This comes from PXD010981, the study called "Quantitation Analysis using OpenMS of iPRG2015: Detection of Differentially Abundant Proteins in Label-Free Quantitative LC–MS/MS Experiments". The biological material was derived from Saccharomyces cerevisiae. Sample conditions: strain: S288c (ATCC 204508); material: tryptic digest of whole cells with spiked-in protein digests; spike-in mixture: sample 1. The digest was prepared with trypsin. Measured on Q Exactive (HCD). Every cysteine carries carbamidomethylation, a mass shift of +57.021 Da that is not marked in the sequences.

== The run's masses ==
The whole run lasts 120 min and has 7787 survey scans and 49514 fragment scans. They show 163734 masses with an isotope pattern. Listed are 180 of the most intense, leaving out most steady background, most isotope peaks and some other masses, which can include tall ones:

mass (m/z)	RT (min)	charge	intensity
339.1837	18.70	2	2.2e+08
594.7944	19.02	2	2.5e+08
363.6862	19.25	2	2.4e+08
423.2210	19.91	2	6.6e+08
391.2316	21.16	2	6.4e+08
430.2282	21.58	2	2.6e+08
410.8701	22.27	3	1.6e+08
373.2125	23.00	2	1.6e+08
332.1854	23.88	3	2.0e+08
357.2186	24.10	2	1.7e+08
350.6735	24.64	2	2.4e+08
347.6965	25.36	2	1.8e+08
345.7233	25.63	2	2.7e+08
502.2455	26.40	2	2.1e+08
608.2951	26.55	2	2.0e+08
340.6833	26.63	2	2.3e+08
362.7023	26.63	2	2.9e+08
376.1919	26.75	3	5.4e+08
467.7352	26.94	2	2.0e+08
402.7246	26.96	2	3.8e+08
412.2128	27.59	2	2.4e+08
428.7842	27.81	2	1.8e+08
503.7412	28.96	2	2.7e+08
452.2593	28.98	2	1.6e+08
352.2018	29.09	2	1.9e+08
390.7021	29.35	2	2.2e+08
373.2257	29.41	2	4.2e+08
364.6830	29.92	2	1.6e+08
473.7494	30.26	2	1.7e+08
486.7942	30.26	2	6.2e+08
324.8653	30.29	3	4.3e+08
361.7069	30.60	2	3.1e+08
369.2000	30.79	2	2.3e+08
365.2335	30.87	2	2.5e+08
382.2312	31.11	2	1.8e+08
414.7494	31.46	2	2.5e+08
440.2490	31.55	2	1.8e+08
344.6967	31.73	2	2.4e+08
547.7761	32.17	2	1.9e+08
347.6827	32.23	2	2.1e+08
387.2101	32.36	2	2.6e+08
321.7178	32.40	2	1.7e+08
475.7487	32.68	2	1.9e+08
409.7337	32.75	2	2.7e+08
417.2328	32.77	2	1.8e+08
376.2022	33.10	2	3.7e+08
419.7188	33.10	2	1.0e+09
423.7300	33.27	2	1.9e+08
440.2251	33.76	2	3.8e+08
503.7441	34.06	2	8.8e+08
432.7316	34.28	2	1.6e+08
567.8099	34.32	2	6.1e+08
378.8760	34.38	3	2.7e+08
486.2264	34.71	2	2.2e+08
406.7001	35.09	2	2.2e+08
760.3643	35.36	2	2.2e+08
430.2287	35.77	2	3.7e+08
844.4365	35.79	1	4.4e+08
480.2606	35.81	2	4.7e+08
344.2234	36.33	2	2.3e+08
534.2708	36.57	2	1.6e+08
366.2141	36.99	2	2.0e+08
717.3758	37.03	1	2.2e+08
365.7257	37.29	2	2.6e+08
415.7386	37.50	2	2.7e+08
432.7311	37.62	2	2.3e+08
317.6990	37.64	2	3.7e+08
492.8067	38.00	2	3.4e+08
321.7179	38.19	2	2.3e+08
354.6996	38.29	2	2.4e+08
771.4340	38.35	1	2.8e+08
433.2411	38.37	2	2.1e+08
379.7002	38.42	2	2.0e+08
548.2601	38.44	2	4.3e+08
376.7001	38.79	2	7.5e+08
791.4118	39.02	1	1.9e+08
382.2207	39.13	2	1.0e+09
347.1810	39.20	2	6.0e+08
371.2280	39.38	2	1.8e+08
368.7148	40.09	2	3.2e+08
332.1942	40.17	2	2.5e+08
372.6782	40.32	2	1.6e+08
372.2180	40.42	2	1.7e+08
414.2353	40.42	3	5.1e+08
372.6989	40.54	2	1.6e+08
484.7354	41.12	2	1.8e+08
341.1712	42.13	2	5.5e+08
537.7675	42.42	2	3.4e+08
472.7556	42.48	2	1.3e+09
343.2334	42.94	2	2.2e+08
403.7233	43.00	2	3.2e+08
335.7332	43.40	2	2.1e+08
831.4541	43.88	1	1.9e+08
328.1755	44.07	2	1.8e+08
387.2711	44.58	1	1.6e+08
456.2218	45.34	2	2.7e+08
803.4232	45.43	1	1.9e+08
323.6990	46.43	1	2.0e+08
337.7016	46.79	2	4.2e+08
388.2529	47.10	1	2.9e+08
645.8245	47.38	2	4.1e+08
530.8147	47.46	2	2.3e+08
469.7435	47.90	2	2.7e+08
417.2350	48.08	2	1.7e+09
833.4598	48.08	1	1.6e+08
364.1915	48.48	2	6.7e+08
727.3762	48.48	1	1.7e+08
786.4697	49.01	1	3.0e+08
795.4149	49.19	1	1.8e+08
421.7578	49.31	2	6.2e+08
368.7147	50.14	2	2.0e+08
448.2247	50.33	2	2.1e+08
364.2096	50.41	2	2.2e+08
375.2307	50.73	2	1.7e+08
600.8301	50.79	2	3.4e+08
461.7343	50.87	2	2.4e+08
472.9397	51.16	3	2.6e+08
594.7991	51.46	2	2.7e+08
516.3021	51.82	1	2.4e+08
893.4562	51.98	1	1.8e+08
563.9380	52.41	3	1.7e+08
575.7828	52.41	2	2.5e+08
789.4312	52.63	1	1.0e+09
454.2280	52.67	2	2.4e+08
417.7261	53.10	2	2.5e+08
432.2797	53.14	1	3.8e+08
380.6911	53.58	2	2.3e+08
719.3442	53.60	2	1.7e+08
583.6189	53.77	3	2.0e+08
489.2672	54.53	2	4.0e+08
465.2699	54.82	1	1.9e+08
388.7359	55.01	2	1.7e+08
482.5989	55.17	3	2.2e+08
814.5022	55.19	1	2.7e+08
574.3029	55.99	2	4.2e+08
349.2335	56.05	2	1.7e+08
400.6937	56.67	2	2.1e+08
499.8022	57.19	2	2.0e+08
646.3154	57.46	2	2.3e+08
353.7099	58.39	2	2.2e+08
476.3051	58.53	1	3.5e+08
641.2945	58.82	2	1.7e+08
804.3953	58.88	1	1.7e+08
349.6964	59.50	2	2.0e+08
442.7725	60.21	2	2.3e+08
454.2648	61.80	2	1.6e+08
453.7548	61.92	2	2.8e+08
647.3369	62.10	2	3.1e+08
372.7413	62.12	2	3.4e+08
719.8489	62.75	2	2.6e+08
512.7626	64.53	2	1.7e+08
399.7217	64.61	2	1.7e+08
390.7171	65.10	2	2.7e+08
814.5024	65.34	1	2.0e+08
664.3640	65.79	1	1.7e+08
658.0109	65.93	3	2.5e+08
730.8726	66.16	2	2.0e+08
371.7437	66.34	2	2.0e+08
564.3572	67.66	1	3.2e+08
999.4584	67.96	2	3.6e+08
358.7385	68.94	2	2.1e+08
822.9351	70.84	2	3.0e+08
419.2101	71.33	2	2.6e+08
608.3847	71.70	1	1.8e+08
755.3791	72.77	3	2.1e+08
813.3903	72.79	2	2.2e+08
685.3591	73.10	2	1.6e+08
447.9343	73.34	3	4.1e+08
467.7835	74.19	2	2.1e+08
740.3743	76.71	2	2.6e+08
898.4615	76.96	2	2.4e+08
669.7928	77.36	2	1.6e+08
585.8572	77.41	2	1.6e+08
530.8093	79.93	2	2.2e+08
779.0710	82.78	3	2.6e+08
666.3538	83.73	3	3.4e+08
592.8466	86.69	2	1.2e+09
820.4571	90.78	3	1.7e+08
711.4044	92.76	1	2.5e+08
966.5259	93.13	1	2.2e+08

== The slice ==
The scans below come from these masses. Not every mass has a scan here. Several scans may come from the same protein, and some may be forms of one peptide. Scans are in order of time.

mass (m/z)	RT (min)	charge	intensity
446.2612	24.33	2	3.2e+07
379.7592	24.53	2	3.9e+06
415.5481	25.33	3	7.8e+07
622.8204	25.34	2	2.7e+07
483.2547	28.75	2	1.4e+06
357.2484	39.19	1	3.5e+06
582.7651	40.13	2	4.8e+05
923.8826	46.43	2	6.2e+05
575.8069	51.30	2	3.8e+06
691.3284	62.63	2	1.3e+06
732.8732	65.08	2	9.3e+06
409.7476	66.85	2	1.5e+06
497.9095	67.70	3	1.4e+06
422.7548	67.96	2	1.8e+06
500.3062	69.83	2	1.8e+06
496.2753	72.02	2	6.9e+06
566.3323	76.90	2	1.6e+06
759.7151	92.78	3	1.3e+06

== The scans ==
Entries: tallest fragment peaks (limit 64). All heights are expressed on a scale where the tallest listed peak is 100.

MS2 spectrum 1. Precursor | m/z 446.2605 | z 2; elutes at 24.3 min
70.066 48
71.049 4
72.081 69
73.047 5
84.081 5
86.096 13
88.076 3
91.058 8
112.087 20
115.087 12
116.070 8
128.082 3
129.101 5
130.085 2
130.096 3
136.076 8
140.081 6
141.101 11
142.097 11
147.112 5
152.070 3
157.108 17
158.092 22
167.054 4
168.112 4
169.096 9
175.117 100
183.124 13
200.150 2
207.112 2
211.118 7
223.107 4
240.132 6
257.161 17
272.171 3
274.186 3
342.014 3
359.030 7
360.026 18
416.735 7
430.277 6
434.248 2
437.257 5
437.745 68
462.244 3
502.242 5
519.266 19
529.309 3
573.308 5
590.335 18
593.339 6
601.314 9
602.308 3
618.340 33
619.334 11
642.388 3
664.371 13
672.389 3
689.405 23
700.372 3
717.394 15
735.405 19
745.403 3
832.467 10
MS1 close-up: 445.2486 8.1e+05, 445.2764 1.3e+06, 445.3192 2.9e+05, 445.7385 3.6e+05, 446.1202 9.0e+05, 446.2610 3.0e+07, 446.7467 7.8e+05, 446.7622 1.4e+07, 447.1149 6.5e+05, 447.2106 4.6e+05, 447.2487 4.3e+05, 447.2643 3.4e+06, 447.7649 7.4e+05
Peptide candidates:
1. RAAYGVVR [0.99]
From: Small ribosomal subunit protein uS3 (RPS3, P05750)
Annotated peaks:
- y1, 175.12
- y2, 274.19
- y4, 430.28
- y5, 593.34
- y6, 664.37
- y7, 735.41
- b4, 462.24
- b5, 519.27
- b6, 618.34
- b7, 717.39
- y1-H2O, 157.11
- y1-NH3, 158.09
- y2-NH3, 257.16
- b2-NH3, 211.12
- b5-NH3, 502.24
- b6-NH3, 601.31
- b7-NH3, 700.37
- a2, 200.15
- a4, 434.25
- a6, 590.34
- a7, 689.41
- p-H2O 2+, 437.26
- p-NH3 2+, 437.75
- imm(V), 72.08
- imm(R-NH3), 112.09
- imm(Y), 136.08

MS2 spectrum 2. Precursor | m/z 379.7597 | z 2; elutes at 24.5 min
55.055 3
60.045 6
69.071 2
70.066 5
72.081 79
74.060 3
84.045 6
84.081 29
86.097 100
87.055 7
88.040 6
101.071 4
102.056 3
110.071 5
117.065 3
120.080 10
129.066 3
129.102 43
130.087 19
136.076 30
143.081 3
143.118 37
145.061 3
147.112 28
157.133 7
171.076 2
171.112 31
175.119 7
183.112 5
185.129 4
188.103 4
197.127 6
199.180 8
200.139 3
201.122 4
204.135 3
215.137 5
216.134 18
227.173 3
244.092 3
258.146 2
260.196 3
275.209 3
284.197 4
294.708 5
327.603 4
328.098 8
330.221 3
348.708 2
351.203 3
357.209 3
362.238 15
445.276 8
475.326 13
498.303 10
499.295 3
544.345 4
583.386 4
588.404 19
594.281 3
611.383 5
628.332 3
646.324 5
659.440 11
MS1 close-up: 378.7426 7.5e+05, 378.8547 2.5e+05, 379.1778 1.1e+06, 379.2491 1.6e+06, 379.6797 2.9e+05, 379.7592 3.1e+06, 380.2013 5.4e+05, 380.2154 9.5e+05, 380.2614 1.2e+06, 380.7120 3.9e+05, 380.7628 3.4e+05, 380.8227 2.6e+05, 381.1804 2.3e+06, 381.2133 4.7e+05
Peptide candidates:
1. VALISKK [0.99]
From: Small ribosomal subunit protein uS3 (RPS3, P05750)
Annotated peaks:
- y1, 147.11
- y2, 275.21
- y3, 362.24
- y4, 475.33
- y5, 588.40
- y5 2+, 294.71
- y6, 659.44
- y6 2+, 330.22
- b2, 171.11
- b3, 284.20
- y1-H2O, 129.10
- y1-NH3, 130.09
- a2, 143.12
- int(AL-CO), 157.13
- int(IS-H2O), 183.11
- int(AL), 185.13
- int(LI-CO), 199.18
- int(IS), 201.12
- int(SK), 216.13
- int(LI), 227.17
- imm(S), 60.05
- imm(V), 72.08
- imm(K-NH3), 84.08
- imm(L/I), 86.10

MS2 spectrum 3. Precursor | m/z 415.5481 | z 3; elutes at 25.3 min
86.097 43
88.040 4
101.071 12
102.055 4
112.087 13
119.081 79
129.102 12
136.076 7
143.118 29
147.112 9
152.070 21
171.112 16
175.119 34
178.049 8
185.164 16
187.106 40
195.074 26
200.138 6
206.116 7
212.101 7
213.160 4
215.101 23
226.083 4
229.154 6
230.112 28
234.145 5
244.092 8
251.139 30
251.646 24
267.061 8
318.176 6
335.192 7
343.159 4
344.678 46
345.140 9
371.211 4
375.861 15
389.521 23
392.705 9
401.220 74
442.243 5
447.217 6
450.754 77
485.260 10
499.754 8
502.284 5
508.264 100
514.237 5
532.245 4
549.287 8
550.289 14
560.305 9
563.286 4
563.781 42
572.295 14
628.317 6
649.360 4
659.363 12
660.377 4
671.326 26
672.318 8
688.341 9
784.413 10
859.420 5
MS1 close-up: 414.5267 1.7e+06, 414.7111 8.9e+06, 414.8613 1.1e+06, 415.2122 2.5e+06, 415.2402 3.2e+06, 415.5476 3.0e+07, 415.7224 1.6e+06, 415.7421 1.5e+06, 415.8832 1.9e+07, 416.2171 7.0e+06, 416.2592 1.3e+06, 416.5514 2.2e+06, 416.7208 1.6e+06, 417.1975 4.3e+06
Peptide candidates:
1. TQDVLGENGRR [0.99]
From: Small ribosomal subunit protein uS3 (RPS3, P05750)
Annotated peaks:
- y1, 175.12
- y4, 502.28
- y4 2+, 251.65
- y6, 688.34
- y6 2+, 344.68
- y7 2+, 401.22
- y8 2+, 450.75
- y9 2+, 508.26
- y10 2+, 572.30
- b2, 230.11
- b3, 345.14
- y3-NH3, 371.21
- y4-NH3, 485.26
- y6-NH3, 671.33
- y7-NH3 2+, 392.71
- y8-NH3 2+, 442.24
- y9-NH3 2+, 499.75
- y10-H2O 2+, 563.29
- y10-NH3 2+, 563.78
- b2-H2O, 212.10
- int(LG-CO), 143.12
- int(LG), 171.11
- int(VL-CO), 185.16
- int(DV-CO), 187.11
- int(VL), 213.16
- int(DV), 215.10
- int(QD), 244.09
- int(QDV), 343.16
- imm(L/I), 86.10
- imm(D), 88.04
- imm(Q), 101.07
- imm(E), 102.06
- imm(R-NH3), 112.09

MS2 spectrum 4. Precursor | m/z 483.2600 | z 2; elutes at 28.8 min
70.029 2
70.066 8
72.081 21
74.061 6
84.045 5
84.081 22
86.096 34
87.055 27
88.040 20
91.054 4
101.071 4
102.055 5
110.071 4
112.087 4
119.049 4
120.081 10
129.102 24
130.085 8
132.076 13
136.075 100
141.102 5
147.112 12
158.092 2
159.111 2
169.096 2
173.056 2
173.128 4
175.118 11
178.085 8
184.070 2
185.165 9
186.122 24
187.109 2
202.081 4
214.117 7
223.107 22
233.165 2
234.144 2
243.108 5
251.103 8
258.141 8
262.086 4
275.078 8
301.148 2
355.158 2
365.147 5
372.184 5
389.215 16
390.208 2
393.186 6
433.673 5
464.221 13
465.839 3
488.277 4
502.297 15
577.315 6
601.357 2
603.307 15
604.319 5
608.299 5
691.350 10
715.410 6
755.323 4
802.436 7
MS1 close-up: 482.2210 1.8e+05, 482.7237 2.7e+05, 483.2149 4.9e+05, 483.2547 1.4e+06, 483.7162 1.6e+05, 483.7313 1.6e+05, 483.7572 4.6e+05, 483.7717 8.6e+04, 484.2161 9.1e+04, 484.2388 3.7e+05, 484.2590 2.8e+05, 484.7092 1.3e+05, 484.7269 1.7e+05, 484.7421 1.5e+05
Peptide candidates:
1. YSNVINQK [0.90]
From: ATP-dependent helicase FUN30 (FUN30, P31380)
Annotated peaks:
- y1, 147.11
- y3, 389.22
- y4, 502.30
- y5, 601.36
- y6, 715.41
- y7, 802.44
- b2, 251.10
- b3, 365.15
- b4, 464.22
- b6, 691.35
- y1-H2O, 129.10
- y1-NH3, 130.09
- y2-NH3, 258.14
- y3-NH3, 372.18
- a2, 223.11
- int(SN-H2O), 184.07
- int(NV-CO), 186.12
- int(SN), 202.08
- int(NV), 214.12
- int(NQ), 243.11
- int(SNV), 301.15
- imm(V), 72.08
- imm(Q-NH3), 84.05
- imm(K-NH3), 84.08
- imm(L/I), 86.10
- imm(N), 87.06
- imm(Q), 101.07
- imm(Y), 136.08

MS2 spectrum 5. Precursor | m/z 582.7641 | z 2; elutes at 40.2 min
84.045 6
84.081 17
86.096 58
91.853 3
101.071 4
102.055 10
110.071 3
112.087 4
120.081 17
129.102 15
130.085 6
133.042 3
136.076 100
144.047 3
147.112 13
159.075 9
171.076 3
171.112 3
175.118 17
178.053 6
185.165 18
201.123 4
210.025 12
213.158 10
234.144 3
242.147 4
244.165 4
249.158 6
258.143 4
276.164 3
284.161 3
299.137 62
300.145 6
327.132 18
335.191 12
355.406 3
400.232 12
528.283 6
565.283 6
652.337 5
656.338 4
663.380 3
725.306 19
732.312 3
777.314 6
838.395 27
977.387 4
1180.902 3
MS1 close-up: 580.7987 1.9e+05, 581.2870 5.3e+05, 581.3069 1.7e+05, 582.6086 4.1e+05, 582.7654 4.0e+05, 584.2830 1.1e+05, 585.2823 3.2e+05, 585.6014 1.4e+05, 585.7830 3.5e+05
Peptide candidates:
1. YYICTETSK [0.99]
From: GTPase-activating protein BEM3 (BEM3, P32873)
Annotated peaks:
- y1, 147.11
- y2, 234.14
- y3, 335.19
- y5, 565.28
- y6, 725.31
- y7, 838.40
- b2, 327.13
- y1-H2O, 129.10
- y1-NH3, 130.09
- a2, 299.14
- imm(E-H2O), 84.05
- imm(K-NH3), 84.08
- imm(L/I), 86.10
- imm(E), 102.06
- imm(C(cam)), 133.04
- imm(Y), 136.08

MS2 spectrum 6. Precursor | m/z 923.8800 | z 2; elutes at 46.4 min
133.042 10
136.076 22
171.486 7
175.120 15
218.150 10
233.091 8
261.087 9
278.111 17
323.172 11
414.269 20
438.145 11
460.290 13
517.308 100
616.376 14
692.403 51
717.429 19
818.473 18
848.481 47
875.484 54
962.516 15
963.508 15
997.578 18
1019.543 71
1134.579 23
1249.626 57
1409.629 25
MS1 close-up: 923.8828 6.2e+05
Peptide candidates:
1. YNCCDDGSGTTVGSVVR [0.90]
From: Cleavage factor two protein 2 (CFT2, Q12102)
Annotated peaks:
- y1, 175.12
- y4, 460.29
- y5, 517.31
- y6, 616.38
- y7, 717.43
- y8, 818.47
- y9, 875.48
- y10, 962.52
- y11, 1019.54
- y12, 1134.58
- y13, 1249.63
- y14, 1409.63
- b2, 278.11
- b3, 438.15
- b2-NH3, 261.09
- imm(C(cam)), 133.04
- imm(Y), 136.08

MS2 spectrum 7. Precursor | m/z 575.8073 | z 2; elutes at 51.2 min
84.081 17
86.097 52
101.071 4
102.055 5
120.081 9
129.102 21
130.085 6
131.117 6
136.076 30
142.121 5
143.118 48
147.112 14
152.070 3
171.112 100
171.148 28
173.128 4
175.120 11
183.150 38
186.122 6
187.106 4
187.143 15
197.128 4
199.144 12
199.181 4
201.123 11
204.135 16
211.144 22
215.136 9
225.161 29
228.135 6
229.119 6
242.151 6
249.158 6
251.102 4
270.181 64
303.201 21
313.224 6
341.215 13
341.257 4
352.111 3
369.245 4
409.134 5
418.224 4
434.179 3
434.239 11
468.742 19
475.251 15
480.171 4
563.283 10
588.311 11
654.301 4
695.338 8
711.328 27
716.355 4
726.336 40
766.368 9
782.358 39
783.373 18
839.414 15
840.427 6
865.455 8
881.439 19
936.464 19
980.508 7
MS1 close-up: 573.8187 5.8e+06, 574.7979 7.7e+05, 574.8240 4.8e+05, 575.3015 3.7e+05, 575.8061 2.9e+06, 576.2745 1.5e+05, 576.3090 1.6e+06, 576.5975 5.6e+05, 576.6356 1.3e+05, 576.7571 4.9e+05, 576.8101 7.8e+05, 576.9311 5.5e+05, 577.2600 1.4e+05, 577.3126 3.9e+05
Peptide candidates:
1. LTPLYETSAR [0.90]
From: Kinetochore protein SLK19 (SLK19, Q08581)
Annotated peaks:
- y1, 175.12
- y4, 434.24
- y5, 563.28
- y6, 726.34
- y7, 839.41
- y8, 936.46
- y8 2+, 468.74
- b2, 215.14
- b2-H2O, 197.13
- a2, 187.14
- int(TPLY), 475.25
- imm(L/I), 86.10
- imm(E), 102.06
- imm(Y), 136.08

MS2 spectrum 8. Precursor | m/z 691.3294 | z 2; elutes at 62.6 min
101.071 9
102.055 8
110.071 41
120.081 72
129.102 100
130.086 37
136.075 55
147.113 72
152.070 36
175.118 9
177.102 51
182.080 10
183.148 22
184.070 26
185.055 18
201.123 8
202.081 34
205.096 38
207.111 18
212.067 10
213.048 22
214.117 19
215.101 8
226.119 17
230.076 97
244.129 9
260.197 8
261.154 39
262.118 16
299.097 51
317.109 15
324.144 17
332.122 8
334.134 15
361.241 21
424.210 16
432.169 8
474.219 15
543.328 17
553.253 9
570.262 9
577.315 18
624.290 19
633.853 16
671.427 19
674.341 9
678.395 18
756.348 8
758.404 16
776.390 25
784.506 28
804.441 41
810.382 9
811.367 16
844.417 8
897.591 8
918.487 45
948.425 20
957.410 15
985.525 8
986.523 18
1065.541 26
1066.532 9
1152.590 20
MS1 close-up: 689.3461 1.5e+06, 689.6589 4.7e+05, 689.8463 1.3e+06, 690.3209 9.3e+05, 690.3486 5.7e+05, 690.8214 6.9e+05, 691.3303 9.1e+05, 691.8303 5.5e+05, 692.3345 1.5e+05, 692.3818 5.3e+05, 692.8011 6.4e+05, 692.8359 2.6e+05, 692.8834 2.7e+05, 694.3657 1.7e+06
Peptide candidates:
1. NDSFNINTDTLK [0.99]
From: Kinetochore protein SLK19 (SLK19, Q08581)
Annotated peaks:
- y1, 147.11
- y2, 260.20
- y3, 361.24
- y5, 577.32
- y7, 804.44
- y8, 918.49
- y9, 1065.54
- y10, 1152.59
- b2, 230.08
- b3, 317.11
- y1-H2O, 129.10
- y1-NH3, 130.09
- y6-NH3, 674.34
- b2-H2O, 212.07
- b2-NH3, 213.05
- b3-H2O, 299.10
- a2, 202.08
- int(NTDT), 432.17
- imm(F), 120.08

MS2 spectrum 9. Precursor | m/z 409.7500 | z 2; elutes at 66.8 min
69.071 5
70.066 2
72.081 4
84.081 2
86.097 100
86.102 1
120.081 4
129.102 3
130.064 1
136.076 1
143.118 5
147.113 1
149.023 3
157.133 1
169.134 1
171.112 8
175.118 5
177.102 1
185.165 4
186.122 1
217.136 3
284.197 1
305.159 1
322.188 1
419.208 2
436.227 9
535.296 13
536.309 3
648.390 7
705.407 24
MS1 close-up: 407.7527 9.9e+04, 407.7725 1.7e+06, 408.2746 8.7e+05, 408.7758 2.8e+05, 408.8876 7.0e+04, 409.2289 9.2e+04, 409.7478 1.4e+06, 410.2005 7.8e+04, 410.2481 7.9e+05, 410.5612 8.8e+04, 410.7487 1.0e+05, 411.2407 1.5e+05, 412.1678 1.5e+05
Peptide candidates:
1. IGLVNFR [0.90]
From: Protein SGT1 (SGT1, Q08446)
Annotated peaks:
- y1, 175.12
- y2, 322.19
- y3, 436.23
- y4, 535.30
- y5, 648.39
- y6, 705.41
- b2, 171.11
- b3, 284.20
- y2-NH3, 305.16
- y3-NH3, 419.21
- a2, 143.12
- imm(V), 72.08
- imm(L/I), 86.10
- imm(F), 120.08

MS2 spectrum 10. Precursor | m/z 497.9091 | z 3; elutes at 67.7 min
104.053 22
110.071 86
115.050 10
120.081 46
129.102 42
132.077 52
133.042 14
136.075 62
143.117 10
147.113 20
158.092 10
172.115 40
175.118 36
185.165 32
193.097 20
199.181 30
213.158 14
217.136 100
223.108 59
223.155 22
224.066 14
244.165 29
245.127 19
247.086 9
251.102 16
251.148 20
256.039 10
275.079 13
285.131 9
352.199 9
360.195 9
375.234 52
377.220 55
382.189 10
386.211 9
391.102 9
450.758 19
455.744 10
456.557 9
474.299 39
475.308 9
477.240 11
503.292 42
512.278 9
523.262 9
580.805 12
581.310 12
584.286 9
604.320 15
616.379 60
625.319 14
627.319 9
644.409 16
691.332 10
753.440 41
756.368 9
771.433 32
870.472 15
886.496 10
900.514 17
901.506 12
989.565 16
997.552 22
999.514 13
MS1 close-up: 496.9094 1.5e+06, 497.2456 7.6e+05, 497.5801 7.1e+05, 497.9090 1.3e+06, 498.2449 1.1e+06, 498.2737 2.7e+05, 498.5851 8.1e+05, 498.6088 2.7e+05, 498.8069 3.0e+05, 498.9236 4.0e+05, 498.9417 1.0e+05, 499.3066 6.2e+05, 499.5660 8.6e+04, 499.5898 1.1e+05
Peptide candidates:
1. NCGYPFHLQISR [0.99]
From: ADP-ribosylation factor-binding protein GGA2 (GGA2, P38817)
Annotated peaks:
- y1, 175.12
- y3, 375.23
- y4, 503.29
- y5, 616.38
- y6, 753.44
- y6 2+, 377.22
- y7, 900.51
- y7 2+, 450.76
- y8, 997.55
- y9 2+, 580.81
- b2, 275.08
- y1-NH3, 158.09
- y2-NH3, 245.13
- a2, 247.09
- int(PFH), 382.19
- imm(H), 110.07
- imm(F), 120.08
- imm(C(cam)), 133.04
- imm(Y), 136.08
- y9 2+ 13C, 581.31

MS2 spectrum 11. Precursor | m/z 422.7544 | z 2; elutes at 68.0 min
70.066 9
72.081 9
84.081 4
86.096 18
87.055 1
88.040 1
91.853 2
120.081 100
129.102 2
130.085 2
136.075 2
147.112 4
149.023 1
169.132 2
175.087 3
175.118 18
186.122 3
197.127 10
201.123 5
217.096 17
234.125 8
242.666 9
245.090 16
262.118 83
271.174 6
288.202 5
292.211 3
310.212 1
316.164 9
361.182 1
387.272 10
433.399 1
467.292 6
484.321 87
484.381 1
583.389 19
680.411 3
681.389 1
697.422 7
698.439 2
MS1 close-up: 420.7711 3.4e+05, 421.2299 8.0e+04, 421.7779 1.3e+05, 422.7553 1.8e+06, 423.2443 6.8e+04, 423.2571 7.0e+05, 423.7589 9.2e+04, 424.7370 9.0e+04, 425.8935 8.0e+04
Peptide candidates:
1. FNVPVIR [0.99]
From: General negative regulator of transcription subunit 1 (CDC39, P25655)
Annotated peaks:
- y1, 175.12
- y2, 288.20
- y3, 387.27
- y4, 484.32
- y4 2+, 242.67
- y5, 583.39
- y6, 697.42
- b2, 262.12
- b3, 361.18
- y2-NH3, 271.17
- y4-NH3, 467.29
- y6-NH3, 680.41
- b2-NH3, 245.09
- a2, 234.13
- int(VP-CO), 169.13
- int(VP), 197.13
- int(PVI), 310.21
- imm(P), 70.07
- imm(V), 72.08
- imm(L/I), 86.10
- imm(N), 87.06
- imm(F), 120.08

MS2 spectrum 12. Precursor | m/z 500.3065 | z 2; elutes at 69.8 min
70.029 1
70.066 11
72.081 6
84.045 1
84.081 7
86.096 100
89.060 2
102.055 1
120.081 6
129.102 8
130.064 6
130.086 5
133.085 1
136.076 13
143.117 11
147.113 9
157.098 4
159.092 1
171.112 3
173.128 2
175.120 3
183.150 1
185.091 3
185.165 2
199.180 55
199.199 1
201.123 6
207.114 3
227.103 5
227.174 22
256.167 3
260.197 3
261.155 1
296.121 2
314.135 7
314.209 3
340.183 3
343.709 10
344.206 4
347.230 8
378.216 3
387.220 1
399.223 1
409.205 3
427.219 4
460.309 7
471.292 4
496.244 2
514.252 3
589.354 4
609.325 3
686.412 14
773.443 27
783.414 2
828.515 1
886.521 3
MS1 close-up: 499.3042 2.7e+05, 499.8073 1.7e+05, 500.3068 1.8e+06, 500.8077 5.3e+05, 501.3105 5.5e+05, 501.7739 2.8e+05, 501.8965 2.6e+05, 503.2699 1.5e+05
Peptide candidates:
1. LLSPEISLK [0.99]
From: ATP-dependent helicase FUN30 (FUN30, P31380)
Annotated peaks:
- y1, 147.11
- y2, 260.20
- y3, 347.23
- y4, 460.31
- y5, 589.35
- y6, 686.41
- y6 2+, 343.71
- y7, 773.44
- y7 2+, 387.22
- y8, 886.52
- b2, 227.17
- b3, 314.21
- y1-H2O, 129.10
- y1-NH3, 130.09
- y7-H2O 2+, 378.22
- a2, 199.18
- int(SP-CO), 157.10
- int(LS-CO), 173.13
- int(SP), 185.09
- int(LS), 201.12
- int(PE), 227.10
- int(SPE-H2O), 296.12
- int(SPE), 314.14
- int(LSPE), 427.22
- imm(P), 70.07
- imm(E-H2O), 84.05
- imm(K-NH3), 84.08
- imm(L/I), 86.10
- imm(E), 102.06

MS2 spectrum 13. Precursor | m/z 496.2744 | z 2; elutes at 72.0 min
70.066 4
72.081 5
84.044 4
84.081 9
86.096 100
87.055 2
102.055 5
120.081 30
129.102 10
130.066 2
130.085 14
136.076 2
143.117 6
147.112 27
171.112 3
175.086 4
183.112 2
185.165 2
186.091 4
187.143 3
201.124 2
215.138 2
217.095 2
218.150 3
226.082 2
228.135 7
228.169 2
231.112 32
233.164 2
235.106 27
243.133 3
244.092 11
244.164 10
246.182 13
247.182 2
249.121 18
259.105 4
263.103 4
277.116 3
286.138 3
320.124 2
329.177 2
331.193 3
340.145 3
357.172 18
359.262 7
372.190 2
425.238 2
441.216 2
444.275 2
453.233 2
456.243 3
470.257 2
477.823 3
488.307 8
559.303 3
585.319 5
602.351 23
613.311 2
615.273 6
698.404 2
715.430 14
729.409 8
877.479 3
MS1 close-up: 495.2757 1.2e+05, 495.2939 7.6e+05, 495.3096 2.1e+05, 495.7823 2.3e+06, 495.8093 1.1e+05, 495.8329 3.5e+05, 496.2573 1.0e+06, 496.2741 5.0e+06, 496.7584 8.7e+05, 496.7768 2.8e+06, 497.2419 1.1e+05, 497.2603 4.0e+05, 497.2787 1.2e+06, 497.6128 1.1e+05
Peptide candidates:
1. EFLNELVK [0.99]
From: ADP-ribosylation factor-binding protein GGA2 (GGA2, P38817)
Annotated peaks:
- y1, 147.11
- y2, 246.18
- y3, 359.26
- y4, 488.31
- y5, 602.35
- y6, 715.43
- b2, 277.12
- y1-H2O, 129.10
- y1-NH3, 130.09
- y2-H2O, 228.17
- y5-NH3, 585.32
- y6-NH3, 698.40
- b2-H2O, 259.11
- b3-H2O, 372.19
- b5-H2O, 615.27
- a1, 102.06
- a2, 249.12
- int(EL-CO), 215.14
- int(NE-H2O), 226.08
- int(LN), 228.14
- int(EL), 243.13
- int(NE), 244.09
- int(NELV), 456.24
- int(LNEL), 470.26
- imm(V), 72.08
- imm(E-H2O), 84.04
- imm(K-NH3), 84.08
- imm(L/I), 86.10
- imm(N), 87.06
- imm(F), 120.08

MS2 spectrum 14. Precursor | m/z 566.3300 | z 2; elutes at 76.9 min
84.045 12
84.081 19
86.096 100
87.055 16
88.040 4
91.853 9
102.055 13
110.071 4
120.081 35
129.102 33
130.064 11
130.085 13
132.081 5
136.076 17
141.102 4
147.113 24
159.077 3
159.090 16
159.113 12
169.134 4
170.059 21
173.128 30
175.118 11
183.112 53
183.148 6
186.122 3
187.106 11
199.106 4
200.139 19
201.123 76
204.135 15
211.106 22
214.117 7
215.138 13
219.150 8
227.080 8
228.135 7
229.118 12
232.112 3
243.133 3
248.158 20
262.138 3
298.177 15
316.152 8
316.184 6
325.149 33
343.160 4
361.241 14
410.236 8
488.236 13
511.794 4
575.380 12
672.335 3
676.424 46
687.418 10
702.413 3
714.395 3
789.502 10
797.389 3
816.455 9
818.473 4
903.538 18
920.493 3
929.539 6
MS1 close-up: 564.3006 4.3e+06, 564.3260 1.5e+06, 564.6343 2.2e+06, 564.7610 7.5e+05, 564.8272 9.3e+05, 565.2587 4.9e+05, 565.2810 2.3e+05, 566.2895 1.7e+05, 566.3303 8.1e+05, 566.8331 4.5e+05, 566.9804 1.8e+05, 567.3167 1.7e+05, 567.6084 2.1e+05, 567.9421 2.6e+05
Peptide candidates:
1. EVNITTLITK [0.90]
From: ATP-dependent helicase FUN30 (FUN30, P31380)
Annotated peaks:
- y1, 147.11
- y2, 248.16
- y3, 361.24
- y5, 575.38
- y6, 676.42
- y7, 789.50
- y8, 903.54
- b2, 229.12
- b3, 343.16
- y1-H2O, 129.10
- y1-NH3, 130.09
- b2-H2O, 211.11
- b3-H2O, 325.15
- a1, 102.06
- a2, 201.12
- int(VN-CO), 186.12
- int(NI-CO), 200.14
- int(VN), 214.12
- int(IT), 215.14
- int(NI), 228.14
- int(ITT-H2O), 298.18
- int(ITT), 316.18
- imm(E-H2O), 84.05
- imm(K-NH3), 84.08
- imm(L/I), 86.10
- imm(N), 87.06

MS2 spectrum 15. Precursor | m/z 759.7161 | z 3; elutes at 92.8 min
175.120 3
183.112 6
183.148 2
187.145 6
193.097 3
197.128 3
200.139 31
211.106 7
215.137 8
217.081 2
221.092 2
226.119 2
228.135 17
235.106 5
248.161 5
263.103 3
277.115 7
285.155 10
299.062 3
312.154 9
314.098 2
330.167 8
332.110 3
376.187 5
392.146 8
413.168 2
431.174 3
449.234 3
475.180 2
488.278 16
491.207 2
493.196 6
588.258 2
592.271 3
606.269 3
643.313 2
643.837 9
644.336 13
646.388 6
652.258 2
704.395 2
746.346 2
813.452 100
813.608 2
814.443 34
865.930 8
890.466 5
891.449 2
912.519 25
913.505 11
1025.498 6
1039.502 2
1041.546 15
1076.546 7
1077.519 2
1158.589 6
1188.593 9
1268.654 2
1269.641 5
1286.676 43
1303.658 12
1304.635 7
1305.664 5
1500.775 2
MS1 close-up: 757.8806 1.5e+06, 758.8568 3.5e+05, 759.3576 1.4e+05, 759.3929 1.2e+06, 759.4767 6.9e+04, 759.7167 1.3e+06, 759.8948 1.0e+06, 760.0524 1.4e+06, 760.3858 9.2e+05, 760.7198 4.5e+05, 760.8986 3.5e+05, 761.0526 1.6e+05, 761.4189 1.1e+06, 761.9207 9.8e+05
Peptide candidates:
1. NLGYVDDTLPLWEDRLETK [0.90]
From: Protein SGT1 (SGT1, Q08446)
Annotated peaks:
- y2, 248.16
- y5, 646.39
- y7, 890.47
- y8, 1076.55
- y10, 1286.68
- y10 2+, 643.84
- y14 2+, 865.93
- y17 2+, 1025.50
- b2, 228.14
- b3, 285.16
- y10-H2O, 1268.65
- y10-NH3, 1269.64
- b2-NH3, 211.11
- a2, 200.14
- int(DTL-H2O), 312.15
- int(DDT-H2O), 314.10
- int(DTL), 330.17
- int(DDT), 332.11
- int(YVDD), 493.20
- y10 2+ 13C, 644.34

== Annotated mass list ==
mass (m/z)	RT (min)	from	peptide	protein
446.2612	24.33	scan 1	RAAYGVVR	RPS3
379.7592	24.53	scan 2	VALISKK	RPS3
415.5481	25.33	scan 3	TQDVLGENGRR	RPS3
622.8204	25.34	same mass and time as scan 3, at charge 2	TQDVLGENGRR	RPS3
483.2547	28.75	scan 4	YSNVINQK	FUN30
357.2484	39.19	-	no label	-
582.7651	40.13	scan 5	YYICTETSK	BEM3
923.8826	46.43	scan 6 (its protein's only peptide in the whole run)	YNCCDDGSGTTVGSVVR	CFT2 (rests on one peptide)
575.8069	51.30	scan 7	LTPLYETSAR	SLK19
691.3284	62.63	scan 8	NDSFNINTDTLK	SLK19
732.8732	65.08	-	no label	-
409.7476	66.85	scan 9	IGLVNFR	SGT1
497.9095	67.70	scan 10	NCGYPFHLQISR	GGA2
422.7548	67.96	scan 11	FNVPVIR	CDC39
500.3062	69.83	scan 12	LLSPEISLK	FUN30
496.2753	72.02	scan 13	EFLNELVK	GGA2
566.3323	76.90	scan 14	EVNITTLITK	FUN30
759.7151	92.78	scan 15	NLGYVDDTLPLWEDRLETK	SGT1

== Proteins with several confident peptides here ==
- Scans 1, 2 and 3: 3 peptides of Small ribosomal subunit protein uS3 (RPS3, P05750). These scans cover residues 2-8, 55-65 and 117-124 of its 240 residues.
- Scans 4, 12 and 14: 3 peptides of ATP-dependent helicase FUN30 (FUN30, P31380). These scans cover residues 174-181, 565-573 and 1067-1076 of its 1131 residues.
- Scans 7 and 8: 2 peptides of Kinetochore protein SLK19 (SLK19, Q08581). These scans cover residues 214-225 and 272-281 of its 821 residues.
- Scans 9 and 15: 2 peptides of Protein SGT1 (SGT1, Q08446). These scans cover residues 87-93 and 116-134 of its 395 residues.
- Scans 10 and 13: 2 peptides of ADP-ribosylation factor-binding protein GGA2 (GGA2, P38817). These scans cover residues 93-104 and 106-113 of its 585 residues.